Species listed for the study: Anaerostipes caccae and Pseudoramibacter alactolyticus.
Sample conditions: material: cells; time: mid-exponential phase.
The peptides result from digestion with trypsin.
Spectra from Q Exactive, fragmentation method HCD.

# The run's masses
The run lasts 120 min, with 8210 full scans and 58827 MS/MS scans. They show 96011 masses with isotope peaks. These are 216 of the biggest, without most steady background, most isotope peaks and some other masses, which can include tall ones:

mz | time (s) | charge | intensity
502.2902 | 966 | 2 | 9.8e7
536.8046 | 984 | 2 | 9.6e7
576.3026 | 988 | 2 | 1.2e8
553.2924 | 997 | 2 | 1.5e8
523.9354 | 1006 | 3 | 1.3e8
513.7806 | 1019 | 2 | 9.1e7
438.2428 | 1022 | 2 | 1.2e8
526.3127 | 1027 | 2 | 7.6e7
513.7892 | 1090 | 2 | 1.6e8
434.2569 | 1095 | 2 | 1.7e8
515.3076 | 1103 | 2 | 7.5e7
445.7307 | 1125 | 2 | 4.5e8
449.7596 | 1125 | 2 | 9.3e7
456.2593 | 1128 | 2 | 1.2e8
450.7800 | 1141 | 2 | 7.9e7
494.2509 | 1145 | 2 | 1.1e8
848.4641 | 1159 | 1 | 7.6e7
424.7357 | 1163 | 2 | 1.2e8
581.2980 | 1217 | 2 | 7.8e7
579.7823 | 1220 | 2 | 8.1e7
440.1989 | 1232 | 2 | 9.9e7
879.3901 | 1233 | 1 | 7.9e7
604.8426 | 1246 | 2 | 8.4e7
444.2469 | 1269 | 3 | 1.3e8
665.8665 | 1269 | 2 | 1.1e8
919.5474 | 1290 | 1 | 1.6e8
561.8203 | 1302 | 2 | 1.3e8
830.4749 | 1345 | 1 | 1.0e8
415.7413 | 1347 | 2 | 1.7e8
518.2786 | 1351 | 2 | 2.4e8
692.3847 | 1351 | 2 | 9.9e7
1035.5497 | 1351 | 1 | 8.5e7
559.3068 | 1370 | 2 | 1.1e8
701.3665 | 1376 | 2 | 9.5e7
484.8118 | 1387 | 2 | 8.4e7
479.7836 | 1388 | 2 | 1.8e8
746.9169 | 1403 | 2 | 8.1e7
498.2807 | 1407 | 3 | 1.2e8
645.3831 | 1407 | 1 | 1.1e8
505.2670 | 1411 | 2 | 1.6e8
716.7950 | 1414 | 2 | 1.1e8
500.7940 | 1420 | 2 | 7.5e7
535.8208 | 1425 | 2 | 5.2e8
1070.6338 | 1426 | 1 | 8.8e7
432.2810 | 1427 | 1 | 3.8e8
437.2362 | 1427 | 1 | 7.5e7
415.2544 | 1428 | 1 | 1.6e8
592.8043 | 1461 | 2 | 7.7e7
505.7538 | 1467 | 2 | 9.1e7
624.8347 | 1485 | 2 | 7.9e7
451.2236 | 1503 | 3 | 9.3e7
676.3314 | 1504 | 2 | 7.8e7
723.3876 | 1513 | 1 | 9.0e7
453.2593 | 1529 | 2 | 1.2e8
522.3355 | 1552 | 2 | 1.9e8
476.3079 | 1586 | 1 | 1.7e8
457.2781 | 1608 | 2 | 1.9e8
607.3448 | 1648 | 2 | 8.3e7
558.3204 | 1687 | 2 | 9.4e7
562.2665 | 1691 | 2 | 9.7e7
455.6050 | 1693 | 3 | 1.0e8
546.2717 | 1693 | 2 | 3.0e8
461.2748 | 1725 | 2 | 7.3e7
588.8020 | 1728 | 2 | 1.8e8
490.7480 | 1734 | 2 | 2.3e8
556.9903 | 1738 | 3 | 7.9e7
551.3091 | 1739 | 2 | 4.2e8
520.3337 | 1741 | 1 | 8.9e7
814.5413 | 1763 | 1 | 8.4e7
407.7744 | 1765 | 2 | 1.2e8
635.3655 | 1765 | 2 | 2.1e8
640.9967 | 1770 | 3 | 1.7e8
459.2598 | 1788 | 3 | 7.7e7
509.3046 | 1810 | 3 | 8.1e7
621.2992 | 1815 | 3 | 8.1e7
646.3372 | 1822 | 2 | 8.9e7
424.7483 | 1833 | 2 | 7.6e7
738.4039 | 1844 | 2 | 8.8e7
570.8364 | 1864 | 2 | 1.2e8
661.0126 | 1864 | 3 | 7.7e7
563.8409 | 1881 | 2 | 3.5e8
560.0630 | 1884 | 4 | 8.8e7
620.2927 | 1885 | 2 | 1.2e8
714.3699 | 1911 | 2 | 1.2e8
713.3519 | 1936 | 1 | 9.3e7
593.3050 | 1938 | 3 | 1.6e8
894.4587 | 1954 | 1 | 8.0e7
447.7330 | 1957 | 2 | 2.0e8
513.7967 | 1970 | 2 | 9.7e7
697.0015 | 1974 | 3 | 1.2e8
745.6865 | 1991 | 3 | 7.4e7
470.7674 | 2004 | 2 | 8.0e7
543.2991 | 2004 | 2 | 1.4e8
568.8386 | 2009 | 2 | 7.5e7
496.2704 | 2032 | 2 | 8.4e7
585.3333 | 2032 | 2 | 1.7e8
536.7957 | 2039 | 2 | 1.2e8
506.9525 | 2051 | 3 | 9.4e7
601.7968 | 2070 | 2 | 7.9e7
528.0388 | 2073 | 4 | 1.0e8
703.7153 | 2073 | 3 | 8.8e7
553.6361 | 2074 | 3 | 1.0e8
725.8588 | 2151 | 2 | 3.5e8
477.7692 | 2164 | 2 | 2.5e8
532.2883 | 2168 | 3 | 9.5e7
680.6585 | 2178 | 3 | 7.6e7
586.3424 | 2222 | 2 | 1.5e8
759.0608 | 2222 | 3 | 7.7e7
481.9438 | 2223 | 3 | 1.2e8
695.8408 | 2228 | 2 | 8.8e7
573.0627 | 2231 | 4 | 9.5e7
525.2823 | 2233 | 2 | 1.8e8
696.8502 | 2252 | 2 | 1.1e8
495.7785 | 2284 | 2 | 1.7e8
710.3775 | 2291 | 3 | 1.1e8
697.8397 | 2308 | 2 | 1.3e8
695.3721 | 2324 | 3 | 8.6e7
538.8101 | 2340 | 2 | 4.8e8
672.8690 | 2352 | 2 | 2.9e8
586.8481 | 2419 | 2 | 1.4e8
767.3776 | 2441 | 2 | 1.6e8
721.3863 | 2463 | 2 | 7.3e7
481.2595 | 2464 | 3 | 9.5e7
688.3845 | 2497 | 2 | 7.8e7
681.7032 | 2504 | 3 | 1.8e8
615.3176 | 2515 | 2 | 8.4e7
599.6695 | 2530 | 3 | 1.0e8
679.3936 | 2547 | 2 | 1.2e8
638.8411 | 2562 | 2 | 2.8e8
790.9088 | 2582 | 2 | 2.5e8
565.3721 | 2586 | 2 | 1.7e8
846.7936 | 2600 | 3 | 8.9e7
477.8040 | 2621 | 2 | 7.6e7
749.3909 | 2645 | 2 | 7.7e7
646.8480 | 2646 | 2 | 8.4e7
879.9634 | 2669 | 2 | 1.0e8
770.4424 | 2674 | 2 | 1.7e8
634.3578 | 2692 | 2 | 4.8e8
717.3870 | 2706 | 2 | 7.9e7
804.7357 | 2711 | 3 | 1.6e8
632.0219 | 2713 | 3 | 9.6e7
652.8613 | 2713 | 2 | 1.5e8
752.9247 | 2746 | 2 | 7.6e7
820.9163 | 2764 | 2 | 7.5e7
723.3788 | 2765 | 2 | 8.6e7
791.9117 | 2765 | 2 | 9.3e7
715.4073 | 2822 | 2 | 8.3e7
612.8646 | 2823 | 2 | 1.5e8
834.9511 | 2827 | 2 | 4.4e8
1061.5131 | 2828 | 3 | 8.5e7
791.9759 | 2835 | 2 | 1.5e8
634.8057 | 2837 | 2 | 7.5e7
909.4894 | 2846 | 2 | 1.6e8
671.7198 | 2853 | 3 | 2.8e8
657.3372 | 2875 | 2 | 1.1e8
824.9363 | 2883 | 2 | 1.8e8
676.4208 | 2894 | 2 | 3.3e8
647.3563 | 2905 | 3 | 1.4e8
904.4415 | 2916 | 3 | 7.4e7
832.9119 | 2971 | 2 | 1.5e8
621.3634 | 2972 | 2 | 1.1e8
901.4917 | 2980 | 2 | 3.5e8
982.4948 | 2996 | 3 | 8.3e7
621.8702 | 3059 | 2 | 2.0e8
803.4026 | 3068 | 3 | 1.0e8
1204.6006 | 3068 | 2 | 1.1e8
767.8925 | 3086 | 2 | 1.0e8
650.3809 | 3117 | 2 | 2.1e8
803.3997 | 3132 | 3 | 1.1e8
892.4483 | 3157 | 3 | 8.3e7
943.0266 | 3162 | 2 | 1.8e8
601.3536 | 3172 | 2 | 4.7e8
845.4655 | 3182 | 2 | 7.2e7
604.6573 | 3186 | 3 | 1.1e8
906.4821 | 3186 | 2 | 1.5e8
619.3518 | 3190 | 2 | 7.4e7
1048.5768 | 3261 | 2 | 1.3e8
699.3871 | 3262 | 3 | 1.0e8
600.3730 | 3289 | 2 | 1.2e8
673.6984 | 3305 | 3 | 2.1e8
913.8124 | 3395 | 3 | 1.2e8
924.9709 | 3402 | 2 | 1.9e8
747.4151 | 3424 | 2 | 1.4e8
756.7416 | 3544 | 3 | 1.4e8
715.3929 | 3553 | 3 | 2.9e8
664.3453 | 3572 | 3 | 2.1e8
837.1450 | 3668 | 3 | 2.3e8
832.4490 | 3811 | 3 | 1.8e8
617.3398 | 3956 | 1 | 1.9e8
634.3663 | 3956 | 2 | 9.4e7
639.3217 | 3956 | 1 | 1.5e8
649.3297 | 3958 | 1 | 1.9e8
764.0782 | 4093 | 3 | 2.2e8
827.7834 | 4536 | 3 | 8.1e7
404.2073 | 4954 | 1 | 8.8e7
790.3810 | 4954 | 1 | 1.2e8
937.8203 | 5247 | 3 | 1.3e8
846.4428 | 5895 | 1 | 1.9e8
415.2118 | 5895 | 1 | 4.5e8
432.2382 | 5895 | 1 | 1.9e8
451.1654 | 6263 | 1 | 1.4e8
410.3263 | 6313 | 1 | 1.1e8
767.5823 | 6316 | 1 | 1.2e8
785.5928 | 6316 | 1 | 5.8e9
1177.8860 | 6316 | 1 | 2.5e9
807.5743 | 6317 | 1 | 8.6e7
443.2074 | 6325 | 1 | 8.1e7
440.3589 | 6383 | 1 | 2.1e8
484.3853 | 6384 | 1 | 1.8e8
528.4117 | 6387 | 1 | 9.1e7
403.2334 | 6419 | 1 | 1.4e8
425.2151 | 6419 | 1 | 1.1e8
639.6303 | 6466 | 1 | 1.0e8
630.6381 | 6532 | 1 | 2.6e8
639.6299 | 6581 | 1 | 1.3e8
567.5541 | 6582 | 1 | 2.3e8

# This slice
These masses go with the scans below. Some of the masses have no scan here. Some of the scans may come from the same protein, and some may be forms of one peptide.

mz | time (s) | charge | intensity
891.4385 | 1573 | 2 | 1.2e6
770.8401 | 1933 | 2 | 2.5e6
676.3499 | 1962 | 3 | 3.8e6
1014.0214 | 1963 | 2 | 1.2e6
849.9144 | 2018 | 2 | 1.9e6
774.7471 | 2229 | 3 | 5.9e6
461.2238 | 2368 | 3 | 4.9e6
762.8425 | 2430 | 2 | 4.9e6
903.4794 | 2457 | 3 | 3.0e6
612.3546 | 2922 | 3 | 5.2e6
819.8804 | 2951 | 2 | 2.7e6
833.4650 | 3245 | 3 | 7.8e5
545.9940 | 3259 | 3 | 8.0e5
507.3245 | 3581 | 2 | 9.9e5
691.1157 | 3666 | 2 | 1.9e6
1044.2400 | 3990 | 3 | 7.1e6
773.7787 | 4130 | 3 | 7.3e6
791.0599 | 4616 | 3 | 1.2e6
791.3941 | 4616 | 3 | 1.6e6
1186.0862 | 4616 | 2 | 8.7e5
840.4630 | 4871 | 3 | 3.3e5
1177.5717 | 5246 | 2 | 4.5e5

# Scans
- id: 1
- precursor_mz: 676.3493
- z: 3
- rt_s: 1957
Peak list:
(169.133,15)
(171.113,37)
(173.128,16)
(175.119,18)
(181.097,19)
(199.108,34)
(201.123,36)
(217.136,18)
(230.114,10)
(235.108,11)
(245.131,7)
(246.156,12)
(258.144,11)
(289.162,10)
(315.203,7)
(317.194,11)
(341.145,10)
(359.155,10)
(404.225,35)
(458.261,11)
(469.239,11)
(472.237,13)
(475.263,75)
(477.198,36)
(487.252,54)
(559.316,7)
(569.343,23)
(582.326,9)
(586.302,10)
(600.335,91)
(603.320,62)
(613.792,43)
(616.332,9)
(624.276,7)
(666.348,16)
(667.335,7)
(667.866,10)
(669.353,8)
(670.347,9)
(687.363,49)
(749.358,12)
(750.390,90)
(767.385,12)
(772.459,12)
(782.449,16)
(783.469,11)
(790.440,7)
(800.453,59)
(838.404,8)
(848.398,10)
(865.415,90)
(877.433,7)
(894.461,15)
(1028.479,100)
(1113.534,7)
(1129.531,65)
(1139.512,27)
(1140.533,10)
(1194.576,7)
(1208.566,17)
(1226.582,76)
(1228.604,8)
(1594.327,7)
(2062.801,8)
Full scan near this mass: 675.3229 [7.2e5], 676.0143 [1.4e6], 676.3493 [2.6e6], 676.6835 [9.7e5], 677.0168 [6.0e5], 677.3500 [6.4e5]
What each peak is:
1028.479 y9
865.415 y8
750.390 y7
1226.582 y11
475.263 y5
1129.531 y10
603.320 y6
800.453 b8
687.363 b7
613.792 y11^2+
171.113 int. PT-28
477.198 int. PTYD
201.123 b2
404.225 y4
199.108 int. PT
181.097 int. PT-18
175.119 y1
1208.566 y11-18
173.128 a2
782.449 b8-18
246.156 y2
767.385 b14-18^2+
772.459 a8
317.194 y3
258.144 int. KE
458.261 b4
230.114 int. TGA
848.398 y8-17
359.155 int. ETGA
586.302 y6-17
616.332 b6
669.353 b7-18
559.316 b5
First choice: SIKETGAIPTYDFQASAAR as its M+1 isotope
Probability: 0.99
Source protein: DUF1833 domain-containing protein (ANACAC_00610, B0MAN5, Anaerostipes caccae)

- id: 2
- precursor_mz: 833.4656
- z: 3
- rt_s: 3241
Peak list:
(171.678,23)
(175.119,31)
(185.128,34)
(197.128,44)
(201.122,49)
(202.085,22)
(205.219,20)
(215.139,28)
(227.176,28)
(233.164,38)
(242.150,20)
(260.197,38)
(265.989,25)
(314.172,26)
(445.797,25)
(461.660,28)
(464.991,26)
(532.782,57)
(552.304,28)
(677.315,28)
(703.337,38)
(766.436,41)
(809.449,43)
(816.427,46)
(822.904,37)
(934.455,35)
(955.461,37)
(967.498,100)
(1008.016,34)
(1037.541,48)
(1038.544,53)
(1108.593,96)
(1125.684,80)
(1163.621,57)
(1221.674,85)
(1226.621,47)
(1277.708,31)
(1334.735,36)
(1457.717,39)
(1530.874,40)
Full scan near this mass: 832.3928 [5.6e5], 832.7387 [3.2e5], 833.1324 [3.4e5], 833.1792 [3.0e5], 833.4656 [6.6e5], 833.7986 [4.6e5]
What each peak is:
967.498 b8
1108.593 y9
1221.674 y10
532.782 b9^2+
1163.621 b10
1038.544 y8 iso1
1037.541 y8
197.128 int. PV
809.449 y6
1530.874 y13
260.197 y2
233.164 a2
1334.735 y11
185.128 int. LA
227.176 int. LL
552.304 y4
314.172 int. LAE
First choice: LFLHVNNEPVLLAEVKEYEIK as its M+1 isotope
Probability: 0.90
Source protein: DUF1833 domain-containing protein (ANACAC_00610, B0MAN5, Anaerostipes caccae)

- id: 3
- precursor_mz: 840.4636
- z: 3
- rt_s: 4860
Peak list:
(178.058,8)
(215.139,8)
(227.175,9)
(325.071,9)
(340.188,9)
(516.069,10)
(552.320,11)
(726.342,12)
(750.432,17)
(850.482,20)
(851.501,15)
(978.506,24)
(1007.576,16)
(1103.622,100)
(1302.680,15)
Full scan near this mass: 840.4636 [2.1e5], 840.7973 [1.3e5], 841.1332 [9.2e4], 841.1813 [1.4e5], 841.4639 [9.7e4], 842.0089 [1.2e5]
What each peak is:
1103.622 y10
978.506 b9
850.482 y7
552.320 y10^2+
340.188 int. PLE
215.139 int. TL
First choice: AGLFLSFQNPLEVPGVTLSNFIR
Probability: 0.60
Source protein: FeS assembly ATPase SufC (sufC, E6MIK1, Pseudoramibacter alactolyticus), if the peptide is right

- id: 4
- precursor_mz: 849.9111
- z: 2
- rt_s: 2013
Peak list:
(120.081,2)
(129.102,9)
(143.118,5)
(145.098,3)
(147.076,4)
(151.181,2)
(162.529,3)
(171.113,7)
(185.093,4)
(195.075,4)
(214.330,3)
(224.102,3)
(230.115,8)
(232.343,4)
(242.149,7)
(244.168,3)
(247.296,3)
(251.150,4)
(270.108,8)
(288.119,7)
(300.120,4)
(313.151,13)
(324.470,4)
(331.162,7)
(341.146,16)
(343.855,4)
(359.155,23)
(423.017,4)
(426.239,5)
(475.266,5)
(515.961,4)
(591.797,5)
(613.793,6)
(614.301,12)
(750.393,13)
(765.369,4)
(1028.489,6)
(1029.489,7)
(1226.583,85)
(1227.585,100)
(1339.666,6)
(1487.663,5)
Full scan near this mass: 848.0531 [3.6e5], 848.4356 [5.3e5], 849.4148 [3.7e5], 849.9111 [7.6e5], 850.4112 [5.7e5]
What each peak is:
1227.585 y11 iso1
1226.583 y11
359.155 b4
341.146 b4-18
750.393 y7
270.108 b3-18
230.115 int. TGA
242.149 int. GAI
1029.489 y9 iso1
288.119 b3
331.162 a4
1028.489 y9
613.793 y11^2+
1339.666 y12
475.266 y5
120.081 immonium F
First choice: ETGAIPTYDFQASAAR as its M+1 isotope
Probability: 0.90
Source protein: DUF1833 domain-containing protein (ANACAC_00610, B0MAN5, Anaerostipes caccae)

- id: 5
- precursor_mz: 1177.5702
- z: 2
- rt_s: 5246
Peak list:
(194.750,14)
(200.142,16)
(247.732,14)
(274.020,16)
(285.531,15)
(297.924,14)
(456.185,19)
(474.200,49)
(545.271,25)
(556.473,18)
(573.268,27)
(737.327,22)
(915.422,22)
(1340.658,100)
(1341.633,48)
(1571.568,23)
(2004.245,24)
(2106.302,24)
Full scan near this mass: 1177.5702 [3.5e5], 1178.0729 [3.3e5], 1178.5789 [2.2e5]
What each peak is:
1340.658 y11
474.200 b4
573.268 b5
545.271 a5
915.422 b8
456.185 b4-18
First choice: [-17.0265]-QQSFVVNEVPYFIDWIDGSK
Probability: 0.60
Source protein: DUF1833 domain-containing protein (ANACAC_00610, B0MAN5, Anaerostipes caccae), if the peptide is right

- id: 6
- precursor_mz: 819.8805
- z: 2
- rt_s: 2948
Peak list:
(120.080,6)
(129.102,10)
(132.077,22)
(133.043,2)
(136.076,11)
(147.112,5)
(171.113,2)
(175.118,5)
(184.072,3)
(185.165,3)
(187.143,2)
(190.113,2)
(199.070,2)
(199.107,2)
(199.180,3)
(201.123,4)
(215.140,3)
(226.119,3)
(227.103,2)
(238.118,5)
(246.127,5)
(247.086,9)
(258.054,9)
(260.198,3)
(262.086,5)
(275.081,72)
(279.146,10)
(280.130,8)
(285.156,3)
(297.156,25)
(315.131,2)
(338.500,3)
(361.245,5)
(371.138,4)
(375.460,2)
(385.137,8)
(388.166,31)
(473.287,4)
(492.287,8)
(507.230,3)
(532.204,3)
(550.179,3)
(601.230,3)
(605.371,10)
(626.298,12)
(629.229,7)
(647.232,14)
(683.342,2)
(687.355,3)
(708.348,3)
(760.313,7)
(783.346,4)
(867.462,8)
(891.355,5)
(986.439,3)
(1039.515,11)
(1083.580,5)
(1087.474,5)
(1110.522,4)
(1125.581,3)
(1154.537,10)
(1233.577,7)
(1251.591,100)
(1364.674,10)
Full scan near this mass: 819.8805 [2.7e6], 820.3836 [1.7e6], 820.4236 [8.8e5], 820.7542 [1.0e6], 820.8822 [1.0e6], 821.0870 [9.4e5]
What each peak is:
1251.591 y11
275.081 b2
388.166 b3
647.232 int. PDGDFD
626.298 y11^2+
1039.515 y9
129.102 y1-18
1364.674 y12
605.371 y5
1154.537 y10
247.086 a2
258.054 b2-17
492.287 y4
867.462 y7
385.137 int. PDGD
1233.577 y11-18
120.080 immonium F
147.112 y1
361.245 y3
371.138 b3-17
532.204 int. PDGDF
215.140 int. TL
260.198 y2
507.230 int. FDLM
187.143 int. TL-28
133.043 immonium C(cam)
First choice: NC[+57.0215]LPDGDFDLMTLK
Probability: 0.99
Source protein: DUF1833 domain-containing protein (ANACAC_00610, B0MAN5, Anaerostipes caccae)

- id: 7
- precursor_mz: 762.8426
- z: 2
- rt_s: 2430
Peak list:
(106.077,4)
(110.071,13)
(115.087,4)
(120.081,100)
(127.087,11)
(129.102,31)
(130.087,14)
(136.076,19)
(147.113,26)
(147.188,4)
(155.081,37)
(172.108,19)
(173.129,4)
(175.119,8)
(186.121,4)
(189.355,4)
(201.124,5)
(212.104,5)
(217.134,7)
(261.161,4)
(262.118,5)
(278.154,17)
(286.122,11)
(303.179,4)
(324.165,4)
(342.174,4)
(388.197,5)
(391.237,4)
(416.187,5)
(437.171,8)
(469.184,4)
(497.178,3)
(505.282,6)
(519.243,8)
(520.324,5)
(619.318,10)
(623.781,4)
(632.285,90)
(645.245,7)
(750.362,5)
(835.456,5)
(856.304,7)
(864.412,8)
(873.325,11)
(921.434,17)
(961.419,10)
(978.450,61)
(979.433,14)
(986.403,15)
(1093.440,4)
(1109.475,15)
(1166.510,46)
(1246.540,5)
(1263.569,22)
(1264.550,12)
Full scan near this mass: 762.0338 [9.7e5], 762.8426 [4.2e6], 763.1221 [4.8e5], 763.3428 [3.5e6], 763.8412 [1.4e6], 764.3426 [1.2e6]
What each peak is:
120.081 immonium F
632.285 y12^2+
978.450 y9
1166.510 y11
155.081 int. PG
129.102 y1-18
147.113 y1
1263.569 y12
921.434 y8
278.154 y2
1109.475 y10
130.087 y1-17
127.087 int. PG-28
286.122 int. PGM
961.419 y9-17
619.318 y5
864.412 y7
505.282 y4
262.118 b3
750.362 y6
1246.540 y12-17
416.187 b5
388.197 a5
342.174 int. NNL
623.781 y12-17^2+
391.237 y3
First choice: GGFPGMGGNMNNLMK
Probability: 0.99
Source protein: Nucleoid-associated protein ANACAC_03073 (ANACAC_03073, B0MHW1, Anaerostipes caccae)

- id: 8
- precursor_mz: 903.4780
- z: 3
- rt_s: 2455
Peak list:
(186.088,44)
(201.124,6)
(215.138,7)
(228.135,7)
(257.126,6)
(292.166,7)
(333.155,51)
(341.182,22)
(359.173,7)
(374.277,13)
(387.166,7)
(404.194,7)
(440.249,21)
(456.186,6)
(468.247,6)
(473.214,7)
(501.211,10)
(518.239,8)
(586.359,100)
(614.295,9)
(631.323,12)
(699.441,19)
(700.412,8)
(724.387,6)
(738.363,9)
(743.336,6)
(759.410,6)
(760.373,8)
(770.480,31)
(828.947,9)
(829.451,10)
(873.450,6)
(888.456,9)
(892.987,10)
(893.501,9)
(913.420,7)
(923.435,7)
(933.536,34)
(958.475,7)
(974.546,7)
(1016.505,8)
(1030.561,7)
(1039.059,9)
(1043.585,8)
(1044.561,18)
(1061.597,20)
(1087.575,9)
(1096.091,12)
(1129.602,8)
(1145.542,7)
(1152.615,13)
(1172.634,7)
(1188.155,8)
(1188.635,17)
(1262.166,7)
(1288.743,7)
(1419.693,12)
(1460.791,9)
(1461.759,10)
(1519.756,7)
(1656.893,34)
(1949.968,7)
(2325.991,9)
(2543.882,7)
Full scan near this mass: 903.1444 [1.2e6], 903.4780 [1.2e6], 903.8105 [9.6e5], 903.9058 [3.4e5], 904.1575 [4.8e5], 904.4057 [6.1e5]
What each peak is:
586.359 y5
333.155 b3
186.088 b2
1656.893 y15
933.536 y8
770.480 y7
341.182 int. PDK
440.249 int. PDKV
1061.597 y9
699.441 y6
1044.561 y9-17
1152.615 y20^2+
374.277 y3
631.323 b6
1419.693 b13
501.211 b5-17
892.987 y16^2+
829.451 y15^2+ iso1
1460.791 y13
614.295 b6-17
828.947 y15^2+
1039.059 y18^2+
1043.585 y9-18
518.239 b5
760.373 b7
1188.155 y21^2+
292.166 int. YK
228.135 int. NI
387.166 b4-17
1172.634 y10-17
404.194 b4
1288.743 y11
974.546 y17^2+
923.435 b8
468.247 int. PVGDV
257.126 int. QQ
743.336 b7-17
First choice: ANFANIEYKPVGDVQQYAIPDKVK as its M+1 isotope
Probability: 0.99
Source protein: DUF1833 domain-containing protein (ANACAC_00610, B0MAN5, Anaerostipes caccae)

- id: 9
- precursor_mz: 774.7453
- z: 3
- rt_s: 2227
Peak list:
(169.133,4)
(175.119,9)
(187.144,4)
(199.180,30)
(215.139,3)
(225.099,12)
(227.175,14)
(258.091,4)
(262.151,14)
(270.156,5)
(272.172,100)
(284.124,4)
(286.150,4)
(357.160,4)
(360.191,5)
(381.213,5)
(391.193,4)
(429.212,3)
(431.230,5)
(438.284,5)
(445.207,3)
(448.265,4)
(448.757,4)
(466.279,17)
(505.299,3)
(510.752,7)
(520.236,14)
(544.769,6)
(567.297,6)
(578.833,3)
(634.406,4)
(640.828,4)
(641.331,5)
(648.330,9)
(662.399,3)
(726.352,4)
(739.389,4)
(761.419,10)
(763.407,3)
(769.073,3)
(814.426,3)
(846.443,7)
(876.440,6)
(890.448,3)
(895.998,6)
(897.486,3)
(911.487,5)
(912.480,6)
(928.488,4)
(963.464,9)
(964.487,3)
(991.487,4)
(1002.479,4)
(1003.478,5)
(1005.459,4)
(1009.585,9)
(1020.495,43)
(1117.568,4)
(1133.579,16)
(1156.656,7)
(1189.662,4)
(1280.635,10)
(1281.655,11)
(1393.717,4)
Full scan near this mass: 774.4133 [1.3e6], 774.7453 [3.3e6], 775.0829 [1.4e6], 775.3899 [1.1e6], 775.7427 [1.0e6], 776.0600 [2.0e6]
What each peak is:
963.464 y16^2+
1189.662 y10
769.073 prec-17^3+
890.448 y15-17^2+
662.399 y6
First choice: IVIAEDDVFMREELASILMK
Probability: 0.25

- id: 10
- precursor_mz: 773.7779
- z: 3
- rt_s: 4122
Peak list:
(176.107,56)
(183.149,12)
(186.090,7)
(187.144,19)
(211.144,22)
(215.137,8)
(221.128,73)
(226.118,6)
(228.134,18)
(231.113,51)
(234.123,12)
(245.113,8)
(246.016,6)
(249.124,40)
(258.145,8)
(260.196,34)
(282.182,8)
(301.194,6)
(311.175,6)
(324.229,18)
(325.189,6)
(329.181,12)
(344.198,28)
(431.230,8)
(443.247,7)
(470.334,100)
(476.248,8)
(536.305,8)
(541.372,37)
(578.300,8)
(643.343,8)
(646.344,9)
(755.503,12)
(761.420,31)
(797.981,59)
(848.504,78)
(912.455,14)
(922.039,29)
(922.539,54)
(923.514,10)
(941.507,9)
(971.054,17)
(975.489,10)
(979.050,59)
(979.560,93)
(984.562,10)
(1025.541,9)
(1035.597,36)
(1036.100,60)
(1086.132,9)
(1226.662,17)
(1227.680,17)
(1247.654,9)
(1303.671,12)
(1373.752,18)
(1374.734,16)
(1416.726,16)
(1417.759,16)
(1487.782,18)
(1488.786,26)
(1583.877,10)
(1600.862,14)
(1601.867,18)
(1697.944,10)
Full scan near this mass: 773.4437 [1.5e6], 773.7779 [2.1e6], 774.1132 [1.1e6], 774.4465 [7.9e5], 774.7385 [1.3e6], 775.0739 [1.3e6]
What each peak is:
470.334 y4
848.504 y16^2+
221.128 a2
1036.100 y19^2+ iso1
979.050 y18^2+
797.981 y15^2+
922.539 y17^2+ iso1
231.113 b2-18
249.124 b2
541.372 y5
1035.597 y19^2+
260.196 y2
922.039 y17^2+
344.198 b3-18
211.144 int. PL
187.144 y3^2+
324.229 int. PLL
228.134 int. LN
755.503 y7
183.149 int. PL-28
329.181 int. TLN
1086.132 y20^2+
282.182 int. IAP
476.248 b4
215.137 int. TL
443.247 int. DLTI
First choice: FTLNFTGAVIRDDLTIAPLLK as its M+1 isotope
Probability: 0.99
Source protein: DUF1833 domain-containing protein (ANACAC_00610, B0MAN5, Anaerostipes caccae)

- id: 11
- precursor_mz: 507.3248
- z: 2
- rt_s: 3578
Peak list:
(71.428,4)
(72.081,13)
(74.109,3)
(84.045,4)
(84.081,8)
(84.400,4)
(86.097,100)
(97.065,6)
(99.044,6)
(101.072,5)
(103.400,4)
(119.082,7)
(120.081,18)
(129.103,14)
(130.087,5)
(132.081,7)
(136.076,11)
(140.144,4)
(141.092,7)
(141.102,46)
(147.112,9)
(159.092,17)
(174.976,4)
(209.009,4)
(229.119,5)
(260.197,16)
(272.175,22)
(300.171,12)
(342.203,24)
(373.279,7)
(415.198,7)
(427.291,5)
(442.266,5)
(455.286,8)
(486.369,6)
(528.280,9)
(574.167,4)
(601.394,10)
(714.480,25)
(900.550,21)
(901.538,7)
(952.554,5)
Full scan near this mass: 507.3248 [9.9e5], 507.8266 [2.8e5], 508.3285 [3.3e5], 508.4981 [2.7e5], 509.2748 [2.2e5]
What each peak is:
86.097 immonium L/I
714.480 y6
342.203 int. LDL
272.175 a2
900.550 y7
159.092 immonium W
260.197 y2
129.103 y1-18
300.171 b2
601.394 y5
528.280 b4
147.112 y1
84.081 immonium K-17
455.286 int. LDLI
415.198 int. WLD
373.279 y3
486.369 y4
130.087 y1-17
229.119 int. LD
442.266 y7-17^2+
First choice: IWLDLILK
Probability: 0.99
Source protein: protein adenylyltransferase (ANACAC_03585, B0MIY0, Anaerostipes caccae)

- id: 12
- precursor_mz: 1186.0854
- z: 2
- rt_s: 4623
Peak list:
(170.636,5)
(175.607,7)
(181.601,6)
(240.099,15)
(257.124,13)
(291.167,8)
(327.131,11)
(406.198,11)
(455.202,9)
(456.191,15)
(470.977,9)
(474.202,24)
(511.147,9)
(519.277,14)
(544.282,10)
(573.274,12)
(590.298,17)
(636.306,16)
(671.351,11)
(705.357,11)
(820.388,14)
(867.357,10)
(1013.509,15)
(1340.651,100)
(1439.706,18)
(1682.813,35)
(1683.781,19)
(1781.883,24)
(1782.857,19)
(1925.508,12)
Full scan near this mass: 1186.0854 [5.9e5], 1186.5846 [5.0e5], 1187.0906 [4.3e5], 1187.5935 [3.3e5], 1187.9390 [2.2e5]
What each peak is:
1340.651 y11
1682.813 y14
1781.883 y15
474.202 b4-17
1439.706 y12
590.298 b5
636.306 int. PYFID
240.099 b2-17
1013.509 b9-18
519.277 y5
820.388 y7
257.124 b2
573.274 b5-17
705.357 y6
327.131 b3-17
671.351 b6-18
406.198 y4
291.167 y3
First choice: QQSFVVNEVPYFIDWIDGSK
Probability: 0.99
Source protein: DUF1833 domain-containing protein (ANACAC_00610, B0MAN5, Anaerostipes caccae)

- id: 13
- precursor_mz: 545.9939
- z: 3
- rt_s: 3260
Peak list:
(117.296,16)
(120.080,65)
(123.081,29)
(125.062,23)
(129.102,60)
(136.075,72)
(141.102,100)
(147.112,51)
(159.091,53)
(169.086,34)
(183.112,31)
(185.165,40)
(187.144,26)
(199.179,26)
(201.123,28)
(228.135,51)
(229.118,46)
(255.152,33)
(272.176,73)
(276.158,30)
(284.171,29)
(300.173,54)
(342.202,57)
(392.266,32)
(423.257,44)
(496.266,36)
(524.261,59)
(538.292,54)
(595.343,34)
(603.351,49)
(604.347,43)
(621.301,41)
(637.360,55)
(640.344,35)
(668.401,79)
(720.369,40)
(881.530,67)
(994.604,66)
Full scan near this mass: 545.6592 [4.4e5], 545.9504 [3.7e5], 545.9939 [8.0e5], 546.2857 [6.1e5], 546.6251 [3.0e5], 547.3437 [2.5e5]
What each peak is:
668.401 y11^2+
272.176 a2
881.530 y7
994.604 y8
129.102 y1-18
342.202 int. LDL
300.173 b2
159.091 immonium W
147.112 y1
603.351 y10-17^2+
640.344 y5
284.171 y2
First choice: IWLDLILKNELHK as its M+1 isotope
Probability: 0.99
Source protein: protein adenylyltransferase (ANACAC_03585, B0MIY0, Anaerostipes caccae)

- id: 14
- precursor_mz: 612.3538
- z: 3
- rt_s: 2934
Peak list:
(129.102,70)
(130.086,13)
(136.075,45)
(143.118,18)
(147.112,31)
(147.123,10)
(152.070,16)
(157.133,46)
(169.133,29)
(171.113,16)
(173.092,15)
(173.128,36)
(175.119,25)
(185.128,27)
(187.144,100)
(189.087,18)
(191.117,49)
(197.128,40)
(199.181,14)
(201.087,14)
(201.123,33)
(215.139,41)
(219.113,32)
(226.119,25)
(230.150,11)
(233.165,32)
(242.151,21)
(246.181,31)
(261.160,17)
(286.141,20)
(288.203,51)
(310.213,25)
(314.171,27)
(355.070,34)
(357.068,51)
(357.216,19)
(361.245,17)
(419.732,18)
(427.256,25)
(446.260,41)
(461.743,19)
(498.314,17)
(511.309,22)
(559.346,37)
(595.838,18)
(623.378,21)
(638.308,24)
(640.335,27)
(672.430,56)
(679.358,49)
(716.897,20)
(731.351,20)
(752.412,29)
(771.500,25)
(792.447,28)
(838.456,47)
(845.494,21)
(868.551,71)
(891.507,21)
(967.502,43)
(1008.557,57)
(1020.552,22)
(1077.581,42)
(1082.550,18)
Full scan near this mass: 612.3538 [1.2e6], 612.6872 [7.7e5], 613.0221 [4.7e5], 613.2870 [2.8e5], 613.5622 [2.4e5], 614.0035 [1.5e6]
What each peak is:
868.551 y8
129.102 y1-18
672.430 y6
838.456 b7
967.502 b8
446.260 y4
559.346 y5
233.165 a2
147.112 y1
246.181 y2
314.171 int. LAE
771.500 y7
427.256 int. LLAE
310.213 int. PVL
511.309 b4
623.378 int. PVLLAE
357.216 y3-18
419.732 b7^2+
261.160 b2
130.086 y1-17
First choice: LFLHVNNEPVLLAEVK
Probability: 0.99
Source protein: DUF1833 domain-containing protein (ANACAC_00610, B0MAN5, Anaerostipes caccae)

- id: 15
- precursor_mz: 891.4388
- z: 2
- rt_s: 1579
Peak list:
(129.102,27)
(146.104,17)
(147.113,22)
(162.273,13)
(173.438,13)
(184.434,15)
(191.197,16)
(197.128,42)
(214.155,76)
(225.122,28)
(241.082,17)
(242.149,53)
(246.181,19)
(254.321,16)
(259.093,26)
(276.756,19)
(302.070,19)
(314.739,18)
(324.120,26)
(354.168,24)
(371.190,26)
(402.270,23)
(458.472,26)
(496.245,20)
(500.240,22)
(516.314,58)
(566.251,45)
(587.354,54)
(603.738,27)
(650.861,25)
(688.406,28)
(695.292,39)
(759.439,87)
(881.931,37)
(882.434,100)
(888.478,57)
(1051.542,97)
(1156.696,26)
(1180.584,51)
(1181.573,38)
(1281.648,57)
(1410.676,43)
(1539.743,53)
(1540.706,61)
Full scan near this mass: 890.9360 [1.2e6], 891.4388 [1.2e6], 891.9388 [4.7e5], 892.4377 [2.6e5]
What each peak is:
882.434 prec-17^2+
1051.542 y11
759.439 y9
214.155 a2
516.314 y6
1281.648 y13
888.478 y10
587.354 y7
242.149 b2
1180.584 y12
1410.676 y14
881.931 prec-18^2+
225.122 b2-17
688.406 y8
129.102 y1-18
259.093 int. EE
371.190 b3
354.168 b3-17
402.270 y4
147.113 y1
500.240 b4
246.181 y2
241.082 int. EE-18
First choice: QLEETEYEATAGGGVVK as its M+1 isotope
Probability: 0.98
Source protein: Nucleoid-associated protein ANACAC_03073 (ANACAC_03073, B0MHW1, Anaerostipes caccae)

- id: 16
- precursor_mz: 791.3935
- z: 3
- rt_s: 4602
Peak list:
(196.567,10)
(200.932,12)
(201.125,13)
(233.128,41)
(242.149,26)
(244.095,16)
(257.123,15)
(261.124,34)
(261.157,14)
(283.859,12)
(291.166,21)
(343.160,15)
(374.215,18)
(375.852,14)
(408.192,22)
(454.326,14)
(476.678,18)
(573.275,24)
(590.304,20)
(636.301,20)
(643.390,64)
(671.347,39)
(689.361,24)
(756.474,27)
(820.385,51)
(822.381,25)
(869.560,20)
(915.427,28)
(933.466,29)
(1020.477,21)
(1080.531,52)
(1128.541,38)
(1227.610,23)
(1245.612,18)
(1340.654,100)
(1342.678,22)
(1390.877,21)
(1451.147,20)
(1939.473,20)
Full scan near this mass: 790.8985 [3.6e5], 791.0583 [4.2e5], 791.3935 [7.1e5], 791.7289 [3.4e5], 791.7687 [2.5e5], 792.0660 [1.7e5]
What each peak is:
1340.654 y11
1080.531 y9
820.385 y7
671.347 b6-18
933.466 y8
915.427 b8-17
822.381 int. PYFIDW
573.275 b5-17
689.361 b6
408.192 int. PYF
291.166 y3
636.301 int. PYFID
343.160 int. VNE
257.123 b2
First choice: QQSFVVNEVPYFIDWIDGSK as its M+1 isotope
Probability: 0.85
Source protein: DUF1833 domain-containing protein (ANACAC_00610, B0MAN5, Anaerostipes caccae)

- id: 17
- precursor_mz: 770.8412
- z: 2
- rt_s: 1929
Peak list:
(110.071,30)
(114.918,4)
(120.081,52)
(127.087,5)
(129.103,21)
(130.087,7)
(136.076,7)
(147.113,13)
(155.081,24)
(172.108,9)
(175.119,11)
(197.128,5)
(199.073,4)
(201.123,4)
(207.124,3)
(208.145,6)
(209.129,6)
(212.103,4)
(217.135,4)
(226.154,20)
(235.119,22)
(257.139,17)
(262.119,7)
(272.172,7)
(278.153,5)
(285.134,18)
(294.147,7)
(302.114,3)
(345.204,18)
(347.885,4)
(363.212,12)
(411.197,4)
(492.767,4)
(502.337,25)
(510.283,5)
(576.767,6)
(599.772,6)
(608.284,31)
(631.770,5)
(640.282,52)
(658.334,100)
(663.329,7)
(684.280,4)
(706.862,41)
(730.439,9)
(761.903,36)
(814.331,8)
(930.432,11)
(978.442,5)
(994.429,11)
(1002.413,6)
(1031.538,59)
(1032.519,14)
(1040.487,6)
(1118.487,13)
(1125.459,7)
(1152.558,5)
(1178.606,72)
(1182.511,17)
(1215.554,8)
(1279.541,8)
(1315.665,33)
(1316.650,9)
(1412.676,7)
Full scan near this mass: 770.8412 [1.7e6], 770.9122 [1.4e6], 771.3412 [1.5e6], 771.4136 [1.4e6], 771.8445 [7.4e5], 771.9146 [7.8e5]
Relative to scan 7, this peptide measures about 16.00 Da heavier. The peaks in common include that scan's b3, y1, y2 and y9. Shifted by that mass, divided by the ion's charge: that scan's y11 to 1182.511, y12 to 1279.541, y12^2+ to 640.282.
What each peak is:
640.282 y12^2+
120.081 immonium F
608.284 y12-64^2+
129.103 y1-18
1182.511 y11
147.113 y1
1279.541 y12
1215.554 y12-64
130.087 y1-17
262.119 b3
631.770 y12-17^2+
278.153 y2
978.442 y9
First choice: GGFPGM[+15.9949]GGNMNNLMK
Probability: 0.55
Competing matches: GGFPGMGGNM[+15.9949]NNLMK [0.30]; GGFPGMGGNMNNLM[+15.9949]K [0.05]
Source protein: Nucleoid-associated protein ANACAC_03073 (ANACAC_03073, B0MHW1, Anaerostipes caccae)
Probable second peptide in the scan: KPHFGEDLDLITR [z=2] - y1 175.119, b2 226.154, b3 363.212, y4 502.337, b4 510.283, y9 1031.538, y10 1178.606, y11 1315.665

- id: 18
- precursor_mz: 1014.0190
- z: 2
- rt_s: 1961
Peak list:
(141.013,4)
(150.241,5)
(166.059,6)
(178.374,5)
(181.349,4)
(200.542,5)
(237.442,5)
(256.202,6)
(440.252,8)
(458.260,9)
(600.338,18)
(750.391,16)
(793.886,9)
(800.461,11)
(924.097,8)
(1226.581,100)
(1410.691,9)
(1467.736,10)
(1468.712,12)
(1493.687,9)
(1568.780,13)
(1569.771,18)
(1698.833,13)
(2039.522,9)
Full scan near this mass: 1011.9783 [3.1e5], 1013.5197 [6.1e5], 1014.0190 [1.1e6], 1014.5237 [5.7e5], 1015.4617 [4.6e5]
What each peak is:
1226.581 y11
1569.771 y15 iso1
750.391 y7
1568.780 y15
800.461 b8
1467.736 y14
458.260 b4
1410.691 y13
440.252 b4-18
First choice: SIKETGAIPTYDFQASAAR as its M+1 isotope
Probability: 0.90
Source protein: DUF1833 domain-containing protein (ANACAC_00610, B0MAN5, Anaerostipes caccae)

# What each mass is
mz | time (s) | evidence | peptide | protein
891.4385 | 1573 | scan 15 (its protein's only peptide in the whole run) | QLEETEYEATAGGGVVK as its M+1 isotope | Nucleoid-associated protein ANACAC_03073 (B0MHW1) (rests on one peptide)
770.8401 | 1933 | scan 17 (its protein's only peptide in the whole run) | GGFPGM[+15.9949]GGNMNNLMK (site uncertain) | Nucleoid-associated protein ANACAC_03073 (B0MHW1) (rests on one peptide)
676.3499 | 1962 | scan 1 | SIKETGAIPTYDFQASAAR as its M+1 isotope | DUF1833 domain-containing protein (B0MAN5)
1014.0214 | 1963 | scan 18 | SIKETGAIPTYDFQASAAR as its M+1 isotope | DUF1833 domain-containing protein (B0MAN5)
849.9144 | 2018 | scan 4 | ETGAIPTYDFQASAAR as its M+1 isotope | DUF1833 domain-containing protein (B0MAN5)
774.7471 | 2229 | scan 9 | IVIAEDDVFMREELASILMK (only a guess) | -
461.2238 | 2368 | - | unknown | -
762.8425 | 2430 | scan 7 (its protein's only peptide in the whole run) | GGFPGMGGNMNNLMK | Nucleoid-associated protein ANACAC_03073 (B0MHW1) (rests on one peptide)
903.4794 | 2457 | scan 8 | ANFANIEYKPVGDVQQYAIPDKVK as its M+1 isotope | DUF1833 domain-containing protein (B0MAN5)
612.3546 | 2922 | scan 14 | LFLHVNNEPVLLAEVK | DUF1833 domain-containing protein (B0MAN5)
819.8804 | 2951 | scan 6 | NC[+57.0215]LPDGDFDLMTLK | DUF1833 domain-containing protein (B0MAN5)
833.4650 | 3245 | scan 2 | LFLHVNNEPVLLAEVKEYEIK as its M+1 isotope | DUF1833 domain-containing protein (B0MAN5)
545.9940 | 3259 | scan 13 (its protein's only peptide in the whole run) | IWLDLILKNELHK as its M+1 isotope | protein adenylyltransferase (B0MIY0) (rests on one peptide)
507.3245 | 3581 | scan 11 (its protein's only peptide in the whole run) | IWLDLILK | protein adenylyltransferase (B0MIY0) (rests on one peptide)
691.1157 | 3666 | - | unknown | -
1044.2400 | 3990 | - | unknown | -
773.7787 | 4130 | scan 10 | FTLNFTGAVIRDDLTIAPLLK as its M+1 isotope | DUF1833 domain-containing protein (B0MAN5)
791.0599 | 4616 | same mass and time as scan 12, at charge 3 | QQSFVVNEVPYFIDWIDGSK | DUF1833 domain-containing protein (B0MAN5)
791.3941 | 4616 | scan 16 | QQSFVVNEVPYFIDWIDGSK as its M+1 isotope | DUF1833 domain-containing protein (B0MAN5)
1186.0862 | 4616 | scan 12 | QQSFVVNEVPYFIDWIDGSK | DUF1833 domain-containing protein (B0MAN5)
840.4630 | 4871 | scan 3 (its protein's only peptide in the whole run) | AGLFLSFQNPLEVPGVTLSNFIR (uncertain) | sufC, if the peptide is right (rests on one peptide)
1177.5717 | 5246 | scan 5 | [-17.0265]-QQSFVVNEVPYFIDWIDGSK (uncertain) | DUF1833 domain-containing protein (B0MAN5), if the peptide is right

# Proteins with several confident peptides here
- Scans 1, 2, 4, 6, 8, 10, 12, 14, 16 and 18: 8 peptides of DUF1833 domain-containing protein (ANACAC_00610, B0MAN5, Anaerostipes caccae). These scans cover residues 18-102, 115-128 and 136-155 of its 155 residues. Scan 5 may belong here too.
- Scans 7, 15 and 17: 2 peptides of Nucleoid-associated protein ANACAC_03073 (ANACAC_03073, B0MHW1, Anaerostipes caccae). These scans cover residues 5-19 and 34-50 of its 117 residues.
- Scans 11 and 13: 2 peptides of protein adenylyltransferase (ANACAC_03585, B0MIY0, Anaerostipes caccae). These scans cover residues 124-136 of its 201 residues.